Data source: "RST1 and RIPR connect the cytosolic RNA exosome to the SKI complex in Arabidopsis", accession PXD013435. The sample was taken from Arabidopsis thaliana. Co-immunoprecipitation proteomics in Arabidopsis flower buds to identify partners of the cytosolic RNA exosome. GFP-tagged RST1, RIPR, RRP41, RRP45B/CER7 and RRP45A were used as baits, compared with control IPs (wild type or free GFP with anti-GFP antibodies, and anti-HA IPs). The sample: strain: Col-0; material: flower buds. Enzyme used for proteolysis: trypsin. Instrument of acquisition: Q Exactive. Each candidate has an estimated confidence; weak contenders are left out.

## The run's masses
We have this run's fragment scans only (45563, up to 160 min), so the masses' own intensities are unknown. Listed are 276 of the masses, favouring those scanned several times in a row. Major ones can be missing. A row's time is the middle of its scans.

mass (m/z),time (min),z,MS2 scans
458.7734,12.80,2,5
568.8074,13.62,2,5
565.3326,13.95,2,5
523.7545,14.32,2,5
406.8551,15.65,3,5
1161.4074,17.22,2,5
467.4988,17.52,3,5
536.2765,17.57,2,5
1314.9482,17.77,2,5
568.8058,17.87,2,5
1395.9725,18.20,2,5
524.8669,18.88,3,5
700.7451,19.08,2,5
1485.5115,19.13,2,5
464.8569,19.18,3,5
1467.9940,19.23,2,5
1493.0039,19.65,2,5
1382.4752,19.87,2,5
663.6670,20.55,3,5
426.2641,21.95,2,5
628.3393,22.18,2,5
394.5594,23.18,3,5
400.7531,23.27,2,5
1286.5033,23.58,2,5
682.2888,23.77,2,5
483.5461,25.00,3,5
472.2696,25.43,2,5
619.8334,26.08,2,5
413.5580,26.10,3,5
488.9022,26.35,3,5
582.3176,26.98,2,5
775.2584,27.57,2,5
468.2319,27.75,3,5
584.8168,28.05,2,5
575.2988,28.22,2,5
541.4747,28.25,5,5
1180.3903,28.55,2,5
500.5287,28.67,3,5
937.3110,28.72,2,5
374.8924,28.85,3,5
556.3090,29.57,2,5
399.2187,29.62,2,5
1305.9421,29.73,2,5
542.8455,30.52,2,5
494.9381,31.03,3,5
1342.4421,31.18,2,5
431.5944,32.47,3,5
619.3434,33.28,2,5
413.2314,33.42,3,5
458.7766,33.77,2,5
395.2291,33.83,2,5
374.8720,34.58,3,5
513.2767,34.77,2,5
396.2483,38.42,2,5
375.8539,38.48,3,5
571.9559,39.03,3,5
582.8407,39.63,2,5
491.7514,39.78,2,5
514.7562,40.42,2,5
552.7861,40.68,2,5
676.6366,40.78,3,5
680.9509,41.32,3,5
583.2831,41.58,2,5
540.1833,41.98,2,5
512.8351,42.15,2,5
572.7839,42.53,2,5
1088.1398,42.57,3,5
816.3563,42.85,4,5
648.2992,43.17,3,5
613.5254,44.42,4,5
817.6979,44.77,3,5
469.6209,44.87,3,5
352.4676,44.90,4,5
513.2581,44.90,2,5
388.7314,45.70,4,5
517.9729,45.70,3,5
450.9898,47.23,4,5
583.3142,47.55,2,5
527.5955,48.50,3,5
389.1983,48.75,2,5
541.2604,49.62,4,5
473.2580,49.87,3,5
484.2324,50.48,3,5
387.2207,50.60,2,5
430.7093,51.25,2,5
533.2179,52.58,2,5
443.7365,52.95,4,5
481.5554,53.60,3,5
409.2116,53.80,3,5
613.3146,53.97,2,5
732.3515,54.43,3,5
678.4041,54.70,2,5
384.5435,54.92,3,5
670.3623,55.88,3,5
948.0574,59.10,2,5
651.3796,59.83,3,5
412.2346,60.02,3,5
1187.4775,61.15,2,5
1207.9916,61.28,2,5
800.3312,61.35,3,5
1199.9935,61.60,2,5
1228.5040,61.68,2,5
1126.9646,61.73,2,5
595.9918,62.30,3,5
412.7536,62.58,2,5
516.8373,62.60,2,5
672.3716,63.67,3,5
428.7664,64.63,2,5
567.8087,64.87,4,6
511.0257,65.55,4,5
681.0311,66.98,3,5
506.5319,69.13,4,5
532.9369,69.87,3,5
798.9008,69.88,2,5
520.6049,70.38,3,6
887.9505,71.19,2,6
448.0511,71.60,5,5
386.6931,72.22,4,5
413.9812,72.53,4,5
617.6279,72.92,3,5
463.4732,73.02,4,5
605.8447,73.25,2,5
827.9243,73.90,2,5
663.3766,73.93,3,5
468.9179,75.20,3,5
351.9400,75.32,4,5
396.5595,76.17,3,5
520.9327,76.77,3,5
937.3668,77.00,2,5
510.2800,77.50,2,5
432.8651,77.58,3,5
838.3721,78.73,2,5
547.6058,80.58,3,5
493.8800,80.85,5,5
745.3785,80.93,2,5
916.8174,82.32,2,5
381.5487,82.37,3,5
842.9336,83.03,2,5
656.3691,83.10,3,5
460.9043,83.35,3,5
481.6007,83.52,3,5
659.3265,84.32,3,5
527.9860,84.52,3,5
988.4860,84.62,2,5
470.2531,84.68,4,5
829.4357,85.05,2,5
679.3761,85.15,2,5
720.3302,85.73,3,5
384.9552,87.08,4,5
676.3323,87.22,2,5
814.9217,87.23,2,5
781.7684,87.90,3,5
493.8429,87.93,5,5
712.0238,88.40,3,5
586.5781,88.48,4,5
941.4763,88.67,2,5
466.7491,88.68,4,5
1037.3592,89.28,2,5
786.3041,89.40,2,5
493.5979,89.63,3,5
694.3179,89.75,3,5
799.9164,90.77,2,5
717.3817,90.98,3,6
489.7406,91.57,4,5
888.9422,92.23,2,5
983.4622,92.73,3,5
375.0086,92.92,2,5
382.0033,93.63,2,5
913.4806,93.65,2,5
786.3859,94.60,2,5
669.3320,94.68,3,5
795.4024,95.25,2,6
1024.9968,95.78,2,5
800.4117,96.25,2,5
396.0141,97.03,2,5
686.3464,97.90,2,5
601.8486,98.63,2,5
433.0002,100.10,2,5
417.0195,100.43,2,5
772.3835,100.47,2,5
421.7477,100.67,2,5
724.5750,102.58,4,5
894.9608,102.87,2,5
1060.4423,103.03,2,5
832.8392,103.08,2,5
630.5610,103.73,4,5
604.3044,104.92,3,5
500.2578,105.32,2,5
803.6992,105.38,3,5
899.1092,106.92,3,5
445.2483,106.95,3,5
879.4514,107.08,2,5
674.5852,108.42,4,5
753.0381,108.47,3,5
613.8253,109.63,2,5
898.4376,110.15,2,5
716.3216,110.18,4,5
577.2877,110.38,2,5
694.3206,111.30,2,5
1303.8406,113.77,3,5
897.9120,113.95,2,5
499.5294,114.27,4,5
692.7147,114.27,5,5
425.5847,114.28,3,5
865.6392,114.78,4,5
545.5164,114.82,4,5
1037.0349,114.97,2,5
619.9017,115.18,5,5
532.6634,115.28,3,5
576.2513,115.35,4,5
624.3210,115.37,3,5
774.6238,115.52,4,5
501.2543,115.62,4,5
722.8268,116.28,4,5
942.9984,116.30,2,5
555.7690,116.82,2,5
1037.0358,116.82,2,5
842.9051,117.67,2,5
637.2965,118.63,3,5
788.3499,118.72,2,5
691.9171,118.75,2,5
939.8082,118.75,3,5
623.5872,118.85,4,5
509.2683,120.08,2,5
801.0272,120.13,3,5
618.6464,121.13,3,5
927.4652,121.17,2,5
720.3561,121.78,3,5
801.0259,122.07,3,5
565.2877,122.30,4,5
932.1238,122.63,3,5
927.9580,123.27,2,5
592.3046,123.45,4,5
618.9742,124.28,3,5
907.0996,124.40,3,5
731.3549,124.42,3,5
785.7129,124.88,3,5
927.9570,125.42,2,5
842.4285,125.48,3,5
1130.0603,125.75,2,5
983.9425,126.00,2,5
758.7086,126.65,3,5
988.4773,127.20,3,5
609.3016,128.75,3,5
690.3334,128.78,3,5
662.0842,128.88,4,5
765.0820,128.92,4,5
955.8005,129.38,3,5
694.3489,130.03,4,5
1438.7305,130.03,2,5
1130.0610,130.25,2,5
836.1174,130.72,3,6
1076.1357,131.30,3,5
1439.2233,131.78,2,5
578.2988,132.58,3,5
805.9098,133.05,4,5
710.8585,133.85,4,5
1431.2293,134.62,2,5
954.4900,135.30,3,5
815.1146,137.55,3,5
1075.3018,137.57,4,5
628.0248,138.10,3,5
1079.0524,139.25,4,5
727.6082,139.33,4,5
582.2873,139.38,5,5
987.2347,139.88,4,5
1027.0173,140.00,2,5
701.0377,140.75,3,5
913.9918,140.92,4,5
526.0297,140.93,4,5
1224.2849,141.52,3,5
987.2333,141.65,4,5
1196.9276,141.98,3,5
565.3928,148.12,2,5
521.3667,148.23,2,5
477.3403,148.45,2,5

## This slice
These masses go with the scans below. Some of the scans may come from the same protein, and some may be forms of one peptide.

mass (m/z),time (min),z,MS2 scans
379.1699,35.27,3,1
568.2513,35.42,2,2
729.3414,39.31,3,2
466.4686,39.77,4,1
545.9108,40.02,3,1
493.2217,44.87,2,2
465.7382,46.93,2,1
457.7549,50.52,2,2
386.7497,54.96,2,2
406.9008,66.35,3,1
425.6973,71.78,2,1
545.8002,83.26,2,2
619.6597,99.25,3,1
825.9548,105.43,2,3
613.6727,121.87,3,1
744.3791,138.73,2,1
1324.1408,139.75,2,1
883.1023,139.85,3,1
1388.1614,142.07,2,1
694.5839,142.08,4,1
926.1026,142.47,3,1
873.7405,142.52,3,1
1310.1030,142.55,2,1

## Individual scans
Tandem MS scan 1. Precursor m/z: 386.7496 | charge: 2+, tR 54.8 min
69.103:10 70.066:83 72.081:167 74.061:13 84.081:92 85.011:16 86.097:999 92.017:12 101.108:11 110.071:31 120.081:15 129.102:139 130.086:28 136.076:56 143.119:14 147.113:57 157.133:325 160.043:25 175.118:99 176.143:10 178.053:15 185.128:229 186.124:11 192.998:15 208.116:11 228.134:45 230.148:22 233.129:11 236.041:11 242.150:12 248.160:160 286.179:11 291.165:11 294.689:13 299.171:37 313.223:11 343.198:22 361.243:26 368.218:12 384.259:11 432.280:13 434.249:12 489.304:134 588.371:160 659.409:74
Ranked matches:
1. LAVGAITK	very strong, 99%
Ion assignments:
86.097 → imm(L/I)
157.133 → a2
185.128 → b2
72.081 → imm(V)
588.371 → y6
248.160 → y2
129.102 → y1-H2O
489.304 → y5
84.081 → imm(K-NH3)
659.409 → y7
147.113 → y1
228.134 → internal-AVG
299.171 → internal-AVGA
130.086 → y1-NH3
361.243 → y3
230.148 → y2-H2O
343.198 → internal-GAIT
432.280 → y4
294.689 → y6(2+)
74.061 → imm(T)
242.150 → internal-GAI
286.179 → y6-NH3(2+)
101.108 → imm(K)

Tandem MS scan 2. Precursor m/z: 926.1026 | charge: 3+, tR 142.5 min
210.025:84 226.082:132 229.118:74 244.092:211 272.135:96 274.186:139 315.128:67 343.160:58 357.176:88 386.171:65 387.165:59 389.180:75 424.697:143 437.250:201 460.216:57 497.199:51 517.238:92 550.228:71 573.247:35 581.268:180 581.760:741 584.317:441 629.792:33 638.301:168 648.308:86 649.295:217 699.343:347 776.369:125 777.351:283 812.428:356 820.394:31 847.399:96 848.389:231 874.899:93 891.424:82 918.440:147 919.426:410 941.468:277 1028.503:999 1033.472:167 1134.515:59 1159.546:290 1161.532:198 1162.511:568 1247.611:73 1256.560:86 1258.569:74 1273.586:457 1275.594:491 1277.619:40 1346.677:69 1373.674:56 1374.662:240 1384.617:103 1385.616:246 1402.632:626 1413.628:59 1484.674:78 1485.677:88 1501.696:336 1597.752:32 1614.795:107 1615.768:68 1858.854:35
Ranked matches:
1. RN(+0.98)DYVQAANELVENMSELDFYVR	very strong, 99%
Ion assignments:
1028.503 → y8
581.760 → b10(2+)
1402.632 → y11
1162.511 → b10
1275.594 → b11
1273.586 → y10
584.317 → y4
919.426 → b8
812.428 → y6
699.343 → y5
1501.696 → y12
1159.546 → y9
777.351 → b6
941.468 → y7
1374.662 → b12
848.389 → b7
649.295 → b5
244.092 → internal-NE
437.250 → y3
638.301 → b11(2+)
1033.472 → b9
424.697 → b7(2+)
274.186 → y2
226.082 → internal-NE-H2O
1614.795 → y13
1384.617 → y11-H2O
272.135 → b2
874.899 → b15(2+)
517.238 → b9(2+)
1485.677 → y12-NH3 isotope
357.176 → internal-NEL
1256.560 → y10-NH3
1484.674 → y12-NH3
389.180 → b6(2+)
1258.569 → b11-NH3
229.118 → internal-VE
550.228 → b4
1346.677 → a12
315.128 → internal-ANE
1134.515 → a10
387.165 → b3
343.160 → internal-VEN
460.216 → b8(2+)
573.247 → b10-NH3(2+)
629.792 → b11-NH3(2+)
1597.752 → y13-NH3
820.394 → a7

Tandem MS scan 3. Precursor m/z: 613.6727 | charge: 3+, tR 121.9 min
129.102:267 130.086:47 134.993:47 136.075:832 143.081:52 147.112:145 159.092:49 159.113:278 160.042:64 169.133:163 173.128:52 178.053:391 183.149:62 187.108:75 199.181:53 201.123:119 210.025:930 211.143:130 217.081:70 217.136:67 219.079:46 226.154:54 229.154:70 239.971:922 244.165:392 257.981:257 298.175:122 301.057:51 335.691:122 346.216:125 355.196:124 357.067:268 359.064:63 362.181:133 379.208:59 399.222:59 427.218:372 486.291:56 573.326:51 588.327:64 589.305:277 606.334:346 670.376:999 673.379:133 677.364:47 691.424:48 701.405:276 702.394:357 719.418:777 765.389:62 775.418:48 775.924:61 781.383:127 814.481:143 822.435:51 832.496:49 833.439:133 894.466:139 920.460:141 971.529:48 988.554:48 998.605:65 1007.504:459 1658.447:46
Ranked matches:
1. QHLLNLISSYPSLEPK	very strong, 99%
Ion assignments:
670.376 → y6
136.075 → imm(Y)
719.418 → b6
1007.504 → y9
244.165 → y2
427.218 → internal-PSLE
702.394 → b6-NH3
606.334 → b5
589.305 → b5-NH3
701.405 → b6-H2O
129.102 → y1-H2O
147.112 → y1
833.439 → y7
362.181 → b3-NH3
355.196 → y3-H2O
298.175 → internal-PSL
335.691 → y6(2+)
201.123 → internal-IS
187.108 → y3(2+)
588.327 → b5-H2O
379.208 → b3
486.291 → y4
226.154 → y2-H2O
173.128 → internal-IS-CO
573.326 → y5
832.496 → b7
988.554 → b9-H2O
691.424 → a6
130.086 → y1-NH3
677.364 → b12(2+)

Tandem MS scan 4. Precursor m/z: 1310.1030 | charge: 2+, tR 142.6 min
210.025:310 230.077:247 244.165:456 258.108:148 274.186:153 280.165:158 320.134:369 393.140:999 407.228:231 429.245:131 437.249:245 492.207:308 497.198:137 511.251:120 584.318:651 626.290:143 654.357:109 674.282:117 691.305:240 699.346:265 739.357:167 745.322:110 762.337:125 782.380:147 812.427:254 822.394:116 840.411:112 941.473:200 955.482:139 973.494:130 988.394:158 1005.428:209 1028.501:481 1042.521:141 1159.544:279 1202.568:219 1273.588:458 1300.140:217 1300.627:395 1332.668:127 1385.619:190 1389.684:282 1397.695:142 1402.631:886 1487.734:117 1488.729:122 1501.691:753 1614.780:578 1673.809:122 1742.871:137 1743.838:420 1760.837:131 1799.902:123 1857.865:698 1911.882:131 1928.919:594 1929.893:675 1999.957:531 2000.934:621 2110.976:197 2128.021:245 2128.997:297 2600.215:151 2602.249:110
Compared with scan 2, this peptide measures about 157.09 Da lighter. The peaks in common include that scan's y6, y7, y8, y9, y10, y11, y12 and y13. Moved by the same mass: that scan's b3 to 230.077 (b2 here), b4 to 393.140 (b3 here), b5 to 492.207 (b4 here), b7 to 691.305 (b6 here), b8 to 762.337 (b7 here).
Ranked matches:
1. NDYVQAANELVENMSELDFYVR	very strong, 99%
Ion assignments:
393.140 → b3
1402.631 → y11
1501.691 → y12
1857.865 → y15
584.318 → y4
1928.919 → y16
1614.780 → y13
1999.957 → y17
1028.501 → y8
1273.588 → y10
1743.838 → y14
492.207 → b4
1159.544 → y9
699.346 → y5
812.427 → y6
230.077 → b2
437.249 → y3
2128.021 → y18
691.305 → b6
1005.428 → b9
941.473 → y7
2110.976 → y18-NH3
988.394 → b9-NH3
274.186 → y2
1911.882 → y16-NH3
762.337 → b7
674.282 → b6-NH3
745.322 → b7-NH3

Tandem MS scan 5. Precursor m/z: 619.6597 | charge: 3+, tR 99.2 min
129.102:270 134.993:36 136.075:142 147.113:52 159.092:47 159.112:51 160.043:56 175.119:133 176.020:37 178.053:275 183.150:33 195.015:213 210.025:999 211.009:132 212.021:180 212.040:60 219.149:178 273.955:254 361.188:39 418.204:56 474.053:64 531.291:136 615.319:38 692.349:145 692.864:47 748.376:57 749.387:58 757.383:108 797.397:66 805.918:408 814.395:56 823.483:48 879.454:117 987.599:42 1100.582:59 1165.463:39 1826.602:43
Ranked matches:
1. VFNILRENNPELAGDR	very strong, 99%
Ion assignments:
805.918 → y14(2+)
219.149 → a2
692.349 → y12(2+)
531.291 → y5
175.119 → y1
879.454 → y15(2+)
757.383 → y7
797.397 → y14-NH3(2+)
1100.582 → b9
418.204 → y4
361.188 → b3

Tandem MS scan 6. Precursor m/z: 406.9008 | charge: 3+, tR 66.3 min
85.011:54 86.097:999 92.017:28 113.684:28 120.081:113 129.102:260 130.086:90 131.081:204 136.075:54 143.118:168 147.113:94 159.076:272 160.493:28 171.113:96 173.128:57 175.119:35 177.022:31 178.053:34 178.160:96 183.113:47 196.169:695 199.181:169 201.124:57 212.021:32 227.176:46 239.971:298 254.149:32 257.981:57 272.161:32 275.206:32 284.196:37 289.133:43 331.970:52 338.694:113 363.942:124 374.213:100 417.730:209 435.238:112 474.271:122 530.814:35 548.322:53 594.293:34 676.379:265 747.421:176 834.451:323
Ranked matches:
1. TGLLSAGALC(+57.02)KK	very strong, 99%
Ion assignments:
86.097 → imm(L/I)
834.451 → y8
159.076 → b2
676.379 → y6
129.102 → y1-H2O
417.730 → y8(2+)
131.081 → a2
747.421 → y7
199.181 → internal-LL-CO
143.118 → internal-GL-CO
474.271 → y9(2+)
338.694 → y6(2+)
435.238 → y3
374.213 → y7(2+)
171.113 → internal-GL
147.113 → y1
130.086 → y1-NH3
173.128 → internal-LS-CO
201.124 → internal-LS
548.322 → y4
183.113 → internal-LS-H2O
227.176 → internal-LL
289.133 → internal-C(+57.02)K
284.196 → internal-GLL
530.814 → y10(2+)
254.149 → b3-H2O
275.206 → y2
272.161 → b3

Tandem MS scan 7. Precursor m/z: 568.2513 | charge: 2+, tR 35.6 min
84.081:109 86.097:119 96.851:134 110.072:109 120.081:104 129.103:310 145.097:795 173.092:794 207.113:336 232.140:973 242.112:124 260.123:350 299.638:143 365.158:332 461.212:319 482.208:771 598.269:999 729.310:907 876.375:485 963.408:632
Ranked matches:
1. TASFMHNDGR	very strong, 99%
Ion assignments:
598.269 → y5
232.140 → y2
729.310 → y6
145.097 → a2
173.092 → b2
482.208 → y8(2+)
963.408 → y8
876.375 → y7
260.123 → b3
365.158 → y6(2+)
461.212 → y4
299.638 → y5(2+)
242.112 → b3-H2O
110.072 → imm(H)
120.081 → imm(F)

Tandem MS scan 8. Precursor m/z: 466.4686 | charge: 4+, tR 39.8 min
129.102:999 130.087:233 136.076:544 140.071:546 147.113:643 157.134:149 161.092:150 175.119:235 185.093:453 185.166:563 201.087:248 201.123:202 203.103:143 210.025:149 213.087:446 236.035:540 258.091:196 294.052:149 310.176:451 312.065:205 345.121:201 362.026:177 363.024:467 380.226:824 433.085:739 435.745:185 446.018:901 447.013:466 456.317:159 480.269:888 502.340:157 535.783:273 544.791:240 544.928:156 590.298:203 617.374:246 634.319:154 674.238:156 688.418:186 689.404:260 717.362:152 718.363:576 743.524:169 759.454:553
Ranked matches:
1. ETPC(+57.02)SAEEAEAADKKAR	very strong, 98%
Ion assignments:
480.269 → y9(2+)
380.226 → y7(2+)
759.454 → y7
213.087 → b2-H2O
535.783 → y10-H2O(2+)
617.374 → y5
544.791 → y10(2+)
175.119 → y1
345.121 → internal-PC(+57.02)S
688.418 → y6
435.745 → y8-H2O(2+)
502.340 → y4
544.928 → y15(3+)
203.103 → a2

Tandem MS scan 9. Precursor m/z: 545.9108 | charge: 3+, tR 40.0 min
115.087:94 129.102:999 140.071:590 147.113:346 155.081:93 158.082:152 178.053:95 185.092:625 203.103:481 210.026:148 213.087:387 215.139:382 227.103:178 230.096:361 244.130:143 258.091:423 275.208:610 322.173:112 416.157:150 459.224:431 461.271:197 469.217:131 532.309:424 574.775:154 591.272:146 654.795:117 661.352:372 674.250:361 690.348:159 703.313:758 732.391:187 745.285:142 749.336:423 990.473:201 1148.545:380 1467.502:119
Relative to scan 8, this peptide measures about 227.13 Da lighter. Moved by the same mass, divided by the ion's charge: scan 8's y4 to 275.208 (y2 here), y7 to 532.309 (y5 here), y15(3+) to 469.217 (y13(3+) here).
Ranked matches:
1. ETPC(+57.02)SAEEAEAADKK	very strong, 99%
Ion assignments:
129.102 → y1-H2O
703.313 → y13(2+)
275.208 → y2
203.103 → a2
532.309 → y5
258.091 → internal-PC(+57.02)
213.087 → b2-H2O
1148.545 → y11
661.352 → y6
230.096 → internal-PC(+57.02)-CO
147.113 → y1
990.473 → y9
461.271 → y4
732.391 → y7
574.775 → y11(2+)
416.157 → internal-PC(+57.02)SA
244.130 → internal-DK
469.217 → y13(3+)
654.795 → y12(2+)
322.173 → y6-H2O(2+)

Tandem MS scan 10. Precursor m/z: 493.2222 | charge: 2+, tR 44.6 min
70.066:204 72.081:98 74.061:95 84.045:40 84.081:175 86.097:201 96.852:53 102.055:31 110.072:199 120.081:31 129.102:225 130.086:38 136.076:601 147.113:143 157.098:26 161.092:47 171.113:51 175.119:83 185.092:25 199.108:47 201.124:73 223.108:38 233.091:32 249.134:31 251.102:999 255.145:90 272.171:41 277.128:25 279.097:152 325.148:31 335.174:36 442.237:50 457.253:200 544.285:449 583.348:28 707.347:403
Ranked matches:
1. DYYSGQPR	very strong, 99%
Ion assignments:
251.102 → a2
136.076 → imm(Y)
544.285 → y5
707.347 → y6
70.066 → imm(P)
457.253 → y4
279.097 → b2
255.145 → y2-NH3
175.119 → y1
272.171 → y2
84.045 → imm(Q-NH3)

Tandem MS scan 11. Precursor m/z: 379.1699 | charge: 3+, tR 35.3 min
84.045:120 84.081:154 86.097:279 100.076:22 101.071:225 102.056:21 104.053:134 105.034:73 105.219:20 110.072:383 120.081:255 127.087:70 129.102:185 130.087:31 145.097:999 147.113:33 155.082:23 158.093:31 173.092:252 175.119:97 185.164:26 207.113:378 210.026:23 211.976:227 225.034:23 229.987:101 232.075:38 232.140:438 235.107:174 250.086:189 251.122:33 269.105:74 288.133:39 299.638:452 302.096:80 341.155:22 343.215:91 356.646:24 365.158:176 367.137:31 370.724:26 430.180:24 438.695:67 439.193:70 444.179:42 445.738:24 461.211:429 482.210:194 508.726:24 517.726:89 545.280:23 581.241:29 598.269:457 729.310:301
Same neutral mass as scan 7, in a different charge state and at about the same time. Recurring here: scan 7's b2, y2, y4, y5, y5(2+), y6, y6(2+) and y8(2+).
Ranked matches:
1. TASFMHNDGR	very strong, 99%
Ion assignments:
145.097 → a2
598.269 → y5
299.638 → y5(2+)
232.140 → y2
461.211 → y4
110.072 → imm(H)
207.113 → internal-SF-CO
729.310 → y6
120.081 → imm(F)
173.092 → b2
482.210 → y8(2+)
365.158 → y6(2+)
235.107 → internal-SF
104.053 → imm(M)
175.119 → y1
517.726 → y9(2+)
269.105 → internal-MH
439.193 → y7(2+) isotope
438.695 → y7(2+)
444.179 → y4-NH3
158.093 → y1-NH3
367.137 → internal-HND
581.241 → y5-NH3
356.646 → y6-NH3(2+)
430.180 → y7-NH3(2+)
508.726 → y9-H2O(2+)
155.082 → b2-H2O

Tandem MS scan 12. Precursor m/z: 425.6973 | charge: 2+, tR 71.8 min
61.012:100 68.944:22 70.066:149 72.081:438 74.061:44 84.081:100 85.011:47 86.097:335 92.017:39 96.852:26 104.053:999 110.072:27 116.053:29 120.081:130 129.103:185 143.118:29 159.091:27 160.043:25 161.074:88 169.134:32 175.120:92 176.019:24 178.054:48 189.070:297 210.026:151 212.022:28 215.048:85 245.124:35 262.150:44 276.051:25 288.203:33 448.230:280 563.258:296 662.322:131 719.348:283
Ranked matches:
1. MGVDWSR	very strong, 99%
Ion assignments:
104.053 → imm(M)
72.081 → imm(V)
189.070 → b2
563.258 → y4
719.348 → y6
448.230 → y3
662.322 → y5
175.120 → y1
161.074 → a2
262.150 → y2
245.124 → y2-NH3
159.091 → imm(W)

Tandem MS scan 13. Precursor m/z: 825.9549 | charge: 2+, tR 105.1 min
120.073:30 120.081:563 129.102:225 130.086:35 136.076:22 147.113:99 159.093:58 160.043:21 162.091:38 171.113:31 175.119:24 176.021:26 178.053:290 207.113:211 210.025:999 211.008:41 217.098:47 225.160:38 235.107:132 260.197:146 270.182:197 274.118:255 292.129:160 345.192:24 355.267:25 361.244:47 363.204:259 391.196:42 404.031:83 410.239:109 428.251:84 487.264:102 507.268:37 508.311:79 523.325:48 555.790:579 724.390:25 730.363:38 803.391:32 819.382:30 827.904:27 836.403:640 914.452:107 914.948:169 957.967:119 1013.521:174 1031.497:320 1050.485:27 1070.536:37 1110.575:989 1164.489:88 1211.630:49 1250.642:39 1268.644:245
Ranked matches:
1. IGVIGTPPLGC(+57.02)VPSQR	very strong, 99%
Ion assignments:
1110.575 → y10
555.790 → y10(2+)
1268.644 → y12
270.182 → b3
1013.521 → y9
487.264 → y4
1211.630 → y11
523.325 → b6-H2O
1250.642 → y12-H2O
507.268 → y9(2+)
803.391 → y7
171.113 → b2
175.119 → y1

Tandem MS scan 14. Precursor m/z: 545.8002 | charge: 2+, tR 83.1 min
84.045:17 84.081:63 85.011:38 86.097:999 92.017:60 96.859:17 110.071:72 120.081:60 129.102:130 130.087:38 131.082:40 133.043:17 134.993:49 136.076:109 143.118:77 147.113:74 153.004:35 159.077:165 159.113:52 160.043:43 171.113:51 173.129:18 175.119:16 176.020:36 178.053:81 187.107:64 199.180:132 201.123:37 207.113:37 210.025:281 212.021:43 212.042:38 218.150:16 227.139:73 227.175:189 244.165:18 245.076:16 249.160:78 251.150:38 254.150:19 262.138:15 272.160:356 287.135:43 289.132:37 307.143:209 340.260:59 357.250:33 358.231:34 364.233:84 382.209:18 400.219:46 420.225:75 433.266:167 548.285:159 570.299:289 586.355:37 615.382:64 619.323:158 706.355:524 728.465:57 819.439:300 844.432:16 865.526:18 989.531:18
Compared with scan 6, the neutral mass is about 128.09 Da lighter. Recurring here: that scan's b2, b3 and y1. Moved by the same mass: scan 6's y3 to 307.143 (y2 here), y4 to 420.225 (y3 here), y6 to 548.285 (y5 here), y7 to 619.323 (y6 here), y8 to 706.355 (y7 here).
Ranked matches:
1. TGLLSAGALC(+57.02)K	very strong, 99%
Ion assignments:
86.097 → imm(L/I)
706.355 → y7
272.160 → b3
819.439 → y8
307.143 → y2
159.077 → b2
548.285 → y5
619.323 → y6
129.102 → y1-H2O
143.118 → internal-GL-CO
420.225 → y3
147.113 → y1
84.081 → imm(K-NH3)
171.113 → internal-GL
287.135 → internal-SAGA
131.082 → a2
130.087 → y1-NH3
201.123 → internal-LS
289.132 → y2-H2O
254.150 → b3-H2O
173.129 → internal-LS-CO
244.165 → a3
133.043 → imm(C(cam))
Likely also present: LLHILQGVAK [z=2] - y2 218.150, b2 227.175, b3 364.233, y6 615.382, y7 728.465, y8 865.526

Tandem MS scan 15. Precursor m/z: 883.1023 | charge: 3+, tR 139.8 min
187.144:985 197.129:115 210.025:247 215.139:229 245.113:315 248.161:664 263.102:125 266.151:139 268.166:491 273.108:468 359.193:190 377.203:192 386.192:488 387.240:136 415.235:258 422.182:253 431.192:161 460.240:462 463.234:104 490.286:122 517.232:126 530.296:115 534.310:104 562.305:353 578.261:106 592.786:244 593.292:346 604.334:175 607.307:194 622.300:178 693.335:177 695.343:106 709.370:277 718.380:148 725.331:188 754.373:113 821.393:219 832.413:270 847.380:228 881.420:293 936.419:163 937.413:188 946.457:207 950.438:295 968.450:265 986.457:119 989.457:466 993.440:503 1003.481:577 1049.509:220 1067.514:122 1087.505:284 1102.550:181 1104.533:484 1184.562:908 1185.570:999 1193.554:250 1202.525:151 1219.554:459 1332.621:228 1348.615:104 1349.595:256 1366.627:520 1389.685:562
Ranked matches:
1. TIPAVFFFGDSVFDTGNNNNLETK	strong, 90%
Ion assignments:
187.144 → a2
248.161 → y2
1003.481 → y9
1366.627 → y12
268.166 → internal-PAV
1104.533 → y10
1219.554 → y11
562.305 → internal-PAVFF
1087.505 → y10-NH3
709.370 → internal-PAVFFF
832.413 → y7
415.235 → internal-PAVF
1349.595 → y12-NH3
215.139 → b2
946.457 → y8
377.203 → y3
359.193 → y3-H2O
604.334 → y5
936.419 → y17(2+)
1202.525 → y11-NH3
718.380 → y6
490.286 → y4
986.457 → y9-NH3
197.129 → b2-H2O
1348.615 → y12-H2O

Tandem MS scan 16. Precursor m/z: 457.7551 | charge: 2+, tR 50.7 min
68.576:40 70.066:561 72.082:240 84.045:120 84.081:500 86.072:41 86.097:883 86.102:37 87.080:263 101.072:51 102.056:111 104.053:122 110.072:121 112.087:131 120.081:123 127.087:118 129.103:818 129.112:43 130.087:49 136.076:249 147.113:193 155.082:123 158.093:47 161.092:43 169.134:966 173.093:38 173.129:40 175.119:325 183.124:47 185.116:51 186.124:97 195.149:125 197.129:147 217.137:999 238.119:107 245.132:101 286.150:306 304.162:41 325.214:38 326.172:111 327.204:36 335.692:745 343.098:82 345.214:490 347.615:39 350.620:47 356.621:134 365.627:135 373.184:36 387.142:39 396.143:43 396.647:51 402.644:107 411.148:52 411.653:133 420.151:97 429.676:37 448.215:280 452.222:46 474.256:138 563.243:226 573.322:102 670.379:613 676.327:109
Ranked matches:
1. IMPVEPTK	very strong, 99%
Ion assignments:
217.137 → a2
169.134 → internal-PV-CO
86.097 → imm(L/I)
129.103 → y1-H2O
335.692 → y6(2+)
670.379 → y6
70.066 → imm(P)
84.081 → imm(K-NH3)
345.214 → y3
72.082 → imm(V)
147.113 → y1
197.129 → internal-PV
474.256 → y4
104.053 → imm(M)
84.045 → imm(E-H2O)
326.172 → internal-PVE
102.056 → imm(E)
573.322 → y5
245.132 → b2
130.087 → y1-NH3
327.204 → y3-H2O

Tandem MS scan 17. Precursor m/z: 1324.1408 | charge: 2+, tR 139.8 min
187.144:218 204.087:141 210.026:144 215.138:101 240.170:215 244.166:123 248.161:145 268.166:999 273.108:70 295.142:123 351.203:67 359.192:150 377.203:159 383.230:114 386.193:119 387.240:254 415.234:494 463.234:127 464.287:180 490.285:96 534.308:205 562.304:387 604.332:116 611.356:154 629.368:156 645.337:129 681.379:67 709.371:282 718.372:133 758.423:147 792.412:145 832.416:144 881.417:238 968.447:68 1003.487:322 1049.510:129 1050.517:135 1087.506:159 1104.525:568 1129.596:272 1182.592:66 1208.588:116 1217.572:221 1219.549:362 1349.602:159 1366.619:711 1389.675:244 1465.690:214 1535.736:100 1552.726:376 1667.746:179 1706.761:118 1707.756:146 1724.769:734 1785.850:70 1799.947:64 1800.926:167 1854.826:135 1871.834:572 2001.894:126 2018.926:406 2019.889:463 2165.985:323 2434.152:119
The same neutral mass as scan 15, at another charge and at about the same time. Shared peaks include that scan's y4, y5, y6, y7, y9, y10, y11 and y12.
Ranked matches:
1. TIPAVFFFGDSVFDTGNNNNLETK	very strong, 99%
Ion assignments:
268.166 → internal-PAV
1724.769 → y16
1366.619 → y12
1871.834 → y17
1104.525 → y10
415.234 → internal-PAVF
2018.926 → y18
562.304 → internal-PAVFF
1552.726 → y14
1219.549 → y11
2165.985 → y19
1003.487 → y9
709.371 → internal-PAVFFF
187.144 → a2
1465.690 → y13
464.287 → b5-H2O
1667.746 → y15
377.203 → y3
1349.602 → y12-NH3
1087.506 → y10-NH3
629.368 → b6
611.356 → b6-H2O
359.192 → y3-H2O
758.423 → b7-H2O
1707.756 → y16-NH3
248.161 → y2
832.416 → y7
1854.826 → y17-NH3
718.372 → y6
2001.894 → y18-NH3
295.142 → internal-FF
1706.761 → y16-H2O
604.332 → y5
383.230 → b4
215.138 → b2
490.285 → y4
1182.592 → b11

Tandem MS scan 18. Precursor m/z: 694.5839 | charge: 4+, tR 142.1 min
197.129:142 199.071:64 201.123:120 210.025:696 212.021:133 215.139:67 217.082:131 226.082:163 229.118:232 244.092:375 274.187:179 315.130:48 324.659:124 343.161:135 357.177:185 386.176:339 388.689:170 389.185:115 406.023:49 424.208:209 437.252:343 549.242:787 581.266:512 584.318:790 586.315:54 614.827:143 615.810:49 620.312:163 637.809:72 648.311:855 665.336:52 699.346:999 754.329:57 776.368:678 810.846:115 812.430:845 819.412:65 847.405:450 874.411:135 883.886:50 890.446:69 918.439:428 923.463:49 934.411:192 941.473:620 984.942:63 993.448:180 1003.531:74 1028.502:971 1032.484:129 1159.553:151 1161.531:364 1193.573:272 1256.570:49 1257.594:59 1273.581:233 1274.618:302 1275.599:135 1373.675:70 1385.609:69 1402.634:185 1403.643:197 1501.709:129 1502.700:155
Against scan 2, the neutral mass is about 0.98 Da lighter. The peaks in common include that scan's y5, y6, y7, y8, y9, y10, y11 and y12. Moved by the same mass, divided by the ion's charge: scan 2's b3 to 386.176, b4 to 549.242, b5 to 648.311, b6 to 776.368, b6(2+) to 388.689.
Ranked matches:
1. RNDYVQAANELVENMSELDFYVR	very strong, 99%
Ion assignments:
699.346 → y5
1028.502 → y8
648.311 → b5
812.430 → y6
584.318 → y4
549.242 → b4
776.368 → b6
941.473 → y7
581.266 → b10(2+)
847.405 → b7
918.439 → b8
244.092 → internal-NE
1161.531 → b10
437.252 → y3
386.176 → b3
1274.618 → b11
1273.581 → y10
229.118 → internal-VE
424.208 → b7(2+)
1403.643 → y11 isotope
1402.634 → y11
357.177 → internal-NEL
274.187 → y2
388.689 → b6(2+)
226.082 → internal-NE-H2O
620.312 → a5
1502.700 → y12 isotope
1159.553 → y9
343.161 → internal-VEN
874.411 → b15(2+)
217.082 → internal-SE
1032.484 → b9
1501.709 → y12
324.659 → b5(2+)
201.123 → internal-VE-CO
637.809 → b11(2+)
1373.675 → b12
890.446 → a8
1385.609 → y11-NH3
819.412 → a7
199.071 → internal-SE-H2O
1257.594 → b11-NH3
1256.570 → y10-NH3
923.463 → y7-H2O
315.130 → internal-ANE

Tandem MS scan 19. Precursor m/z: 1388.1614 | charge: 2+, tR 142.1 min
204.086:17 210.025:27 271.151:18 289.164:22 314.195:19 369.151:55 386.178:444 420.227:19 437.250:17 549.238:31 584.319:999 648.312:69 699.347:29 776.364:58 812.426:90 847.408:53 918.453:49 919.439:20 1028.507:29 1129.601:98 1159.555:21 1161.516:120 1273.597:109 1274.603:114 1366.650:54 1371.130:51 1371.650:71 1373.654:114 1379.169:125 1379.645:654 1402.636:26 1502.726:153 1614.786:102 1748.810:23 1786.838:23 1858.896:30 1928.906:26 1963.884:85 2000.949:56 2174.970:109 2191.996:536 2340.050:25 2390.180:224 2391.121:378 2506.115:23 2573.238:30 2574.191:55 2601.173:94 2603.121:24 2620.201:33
The same neutral mass as scan 18, in a different charge state and at about the same time. Recurring here: that scan's y3, y4, y5, y6, y8, y9, y10 and y11.
Ranked matches:
1. RNDYVQAANELVENMSELDFYVR	very strong, 99%
Ion assignments:
584.319 → y4
1379.645 → precursor-NH3(2+)
2191.996 → b19
386.178 → b3
1502.726 → b13
1379.169 → precursor-H2O(2+)
1161.516 → b10
1274.603 → b11
1273.597 → y10
2174.970 → b19-NH3
1614.786 → y13
2601.173 → b22
812.426 → y6
1963.884 → b17
648.312 → b5
776.364 → b6
369.151 → b3-NH3
847.408 → b7
918.453 → b8
549.238 → b4
699.347 → y5
1028.507 → y8
1928.906 → y16
1402.636 → y11
1159.555 → y9
420.227 → y3-NH3
271.151 → b2
437.250 → y3

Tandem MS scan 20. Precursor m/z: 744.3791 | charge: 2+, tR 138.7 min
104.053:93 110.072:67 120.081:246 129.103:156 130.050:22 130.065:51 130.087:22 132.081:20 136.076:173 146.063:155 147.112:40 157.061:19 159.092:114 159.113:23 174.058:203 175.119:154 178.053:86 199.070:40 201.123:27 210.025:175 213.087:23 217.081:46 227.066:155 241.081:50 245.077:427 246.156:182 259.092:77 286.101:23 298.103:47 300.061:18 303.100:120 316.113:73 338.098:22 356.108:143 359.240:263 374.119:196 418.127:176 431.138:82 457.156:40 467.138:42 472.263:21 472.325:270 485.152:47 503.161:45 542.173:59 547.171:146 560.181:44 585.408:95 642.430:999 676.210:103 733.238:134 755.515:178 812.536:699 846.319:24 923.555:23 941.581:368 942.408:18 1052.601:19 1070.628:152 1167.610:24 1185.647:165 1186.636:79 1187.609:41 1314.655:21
Ranked matches:
1. (+42.01)-MEDEEGIGLILAR	strong, 90%
Ion assignments:
642.430 → y6
812.536 → y8
245.077 → internal-ED
941.581 → y9
472.325 → y4
359.240 → y3
174.058 → b1
374.119 → internal-EDE
246.156 → y2
755.515 → y7
418.127 → b3
1185.647 → y11
146.063 → a1
227.066 → internal-ED-H2O
175.119 → y1
1070.628 → y10
547.171 → b4
356.108 → internal-EDE-H2O
733.238 → b6
303.100 → b2
676.210 → b5
585.408 → y5
104.053 → imm(M)
431.138 → internal-DEEG
259.092 → internal-EE
316.113 → internal-EEG
241.081 → internal-EE-H2O
298.103 → internal-EEG-H2O
217.081 → internal-ED-CO
503.161 → internal-EDEE
846.319 → b7
1052.601 → y10-H2O

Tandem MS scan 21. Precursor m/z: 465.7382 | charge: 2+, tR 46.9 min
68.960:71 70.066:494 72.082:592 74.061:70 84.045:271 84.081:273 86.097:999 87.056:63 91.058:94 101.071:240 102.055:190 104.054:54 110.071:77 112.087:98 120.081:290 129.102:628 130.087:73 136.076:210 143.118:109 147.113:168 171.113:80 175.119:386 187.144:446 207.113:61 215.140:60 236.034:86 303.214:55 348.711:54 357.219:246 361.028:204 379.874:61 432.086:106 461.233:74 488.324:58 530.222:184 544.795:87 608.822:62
Ranked matches: none found

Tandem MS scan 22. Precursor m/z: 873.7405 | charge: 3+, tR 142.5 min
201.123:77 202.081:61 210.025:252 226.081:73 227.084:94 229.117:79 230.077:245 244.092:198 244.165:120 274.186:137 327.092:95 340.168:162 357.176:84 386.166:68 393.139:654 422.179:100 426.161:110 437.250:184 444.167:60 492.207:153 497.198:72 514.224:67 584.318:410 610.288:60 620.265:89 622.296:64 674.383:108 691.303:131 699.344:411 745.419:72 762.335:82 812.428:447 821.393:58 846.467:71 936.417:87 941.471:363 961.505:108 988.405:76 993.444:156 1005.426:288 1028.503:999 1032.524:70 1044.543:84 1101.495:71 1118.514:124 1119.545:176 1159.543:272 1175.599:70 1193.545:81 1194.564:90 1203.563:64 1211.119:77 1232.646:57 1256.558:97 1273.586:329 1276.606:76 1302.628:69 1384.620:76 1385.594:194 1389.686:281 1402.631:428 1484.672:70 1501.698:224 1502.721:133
The same neutral mass as scan 4, at another charge and at about the same time. The peaks in common include scan 4's y5, y6, y7, y8, y9, y10, y11 and y12.
Ranked matches:
1. NDYVQAANELVENMSELDFYVR	very strong, 99%
Ion assignments:
1028.503 → y8
393.139 → b3
812.428 → y6
1402.631 → y11
699.344 → y5
584.318 → y4
941.471 → y7
1273.586 → y10
1005.426 → b9
1159.543 → y9
230.077 → b2
1501.698 → y12
244.092 → internal-NE
1385.594 → y11-NH3
437.250 → y3
492.207 → b4
274.186 → y2
691.303 → b6
1118.514 → b10
1256.558 → y10-NH3
620.265 → b5
357.176 → internal-NEL
762.335 → b7
229.117 → internal-VE
201.123 → internal-VE-CO
988.405 → b9-NH3
1384.620 → y11-H2O
226.081 → internal-NE-H2O
1484.672 → y12-NH3
386.166 → internal-AANE
202.081 → a2

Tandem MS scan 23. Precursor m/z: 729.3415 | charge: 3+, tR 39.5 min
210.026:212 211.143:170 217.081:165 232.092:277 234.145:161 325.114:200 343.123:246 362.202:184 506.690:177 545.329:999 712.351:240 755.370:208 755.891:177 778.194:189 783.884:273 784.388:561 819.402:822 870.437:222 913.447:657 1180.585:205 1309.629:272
Ranked matches:
1. SGSESTAGSIETNTGSKTEAGSK	strong, 90%
Ion assignments:
819.402 → y17(2+)
913.447 → y19(2+)
232.092 → b3
783.884 → y16(2+)
1309.629 → y13
343.123 → b4-H2O
755.370 → y15(2+)
1180.585 → y12
362.202 → y4
217.081 → internal-SE
234.145 → y2

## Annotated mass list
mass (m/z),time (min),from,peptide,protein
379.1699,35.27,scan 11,TASFMHNDGR,ELC
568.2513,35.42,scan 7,TASFMHNDGR,ELC
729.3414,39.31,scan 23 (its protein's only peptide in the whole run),SGSESTAGSIETNTGSKTEAGSK,DUF1216 domain-containing protein (A0A654FGT3) (rests on one peptide)
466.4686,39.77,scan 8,ETPC(+57.02)SAEEAEAADKKAR,SFR2
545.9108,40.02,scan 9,ETPC(+57.02)SAEEAEAADKK,SFR2
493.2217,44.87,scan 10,DYYSGQPR,SCL30
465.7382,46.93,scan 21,not assigned,-
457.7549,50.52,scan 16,IMPVEPTK,SFR2
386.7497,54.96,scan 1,LAVGAITK,SFR2
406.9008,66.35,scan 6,TGLLSAGALC(+57.02)KK,APG
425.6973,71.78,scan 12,MGVDWSR,SFR2
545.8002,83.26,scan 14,TGLLSAGALC(+57.02)K,APG
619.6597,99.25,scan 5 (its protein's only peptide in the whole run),VFNILRENNPELAGDR,EIF2B (rests on one peptide)
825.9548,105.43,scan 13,IGVIGTPPLGC(+57.02)VPSQR,APG
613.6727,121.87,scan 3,QHLLNLISSYPSLEPK,ELC
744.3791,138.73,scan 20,(+42.01)-MEDEEGIGLILAR,PDV2
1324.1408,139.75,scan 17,TIPAVFFFGDSVFDTGNNNNLETK,APG
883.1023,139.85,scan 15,TIPAVFFFGDSVFDTGNNNNLETK,APG
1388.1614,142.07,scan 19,RNDYVQAANELVENMSELDFYVR,PNSL2
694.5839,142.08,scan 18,RNDYVQAANELVENMSELDFYVR,PNSL2
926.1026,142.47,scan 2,RN(+0.98)DYVQAANELVENMSELDFYVR,PNSL2
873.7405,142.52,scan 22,NDYVQAANELVENMSELDFYVR,PNSL2
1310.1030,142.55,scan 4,NDYVQAANELVENMSELDFYVR,PNSL2

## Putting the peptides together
- Scans 1, 8, 9, 12 and 16: 5 peptides of Galactolipid galactosyltransferase SFR2, chloroplastic (SFR2, Q93Y07). These scans cover residues 86-102, 108-115 and 174-188 of its 622 residues.
- Scans 2, 4, 18, 19 and 22: 2 peptides of Photosynthetic NDH subunit of lumenal location 2, chloroplastic (PNSL2, Q9XI73). These scans cover residues 142-164 of its 190 residues.
- Scans 3, 7 and 11: 2 peptides of Protein ELC (ELC, Q9LHG8). These scans cover residues 39-64 of its 398 residues.
- Scans 6, 13, 14, 15 and 17: 4 peptides of Anther-specific proline-rich protein APG (APG, P40602). These scans cover residues 201-224, 397-412 and 481-492 of its 534 residues.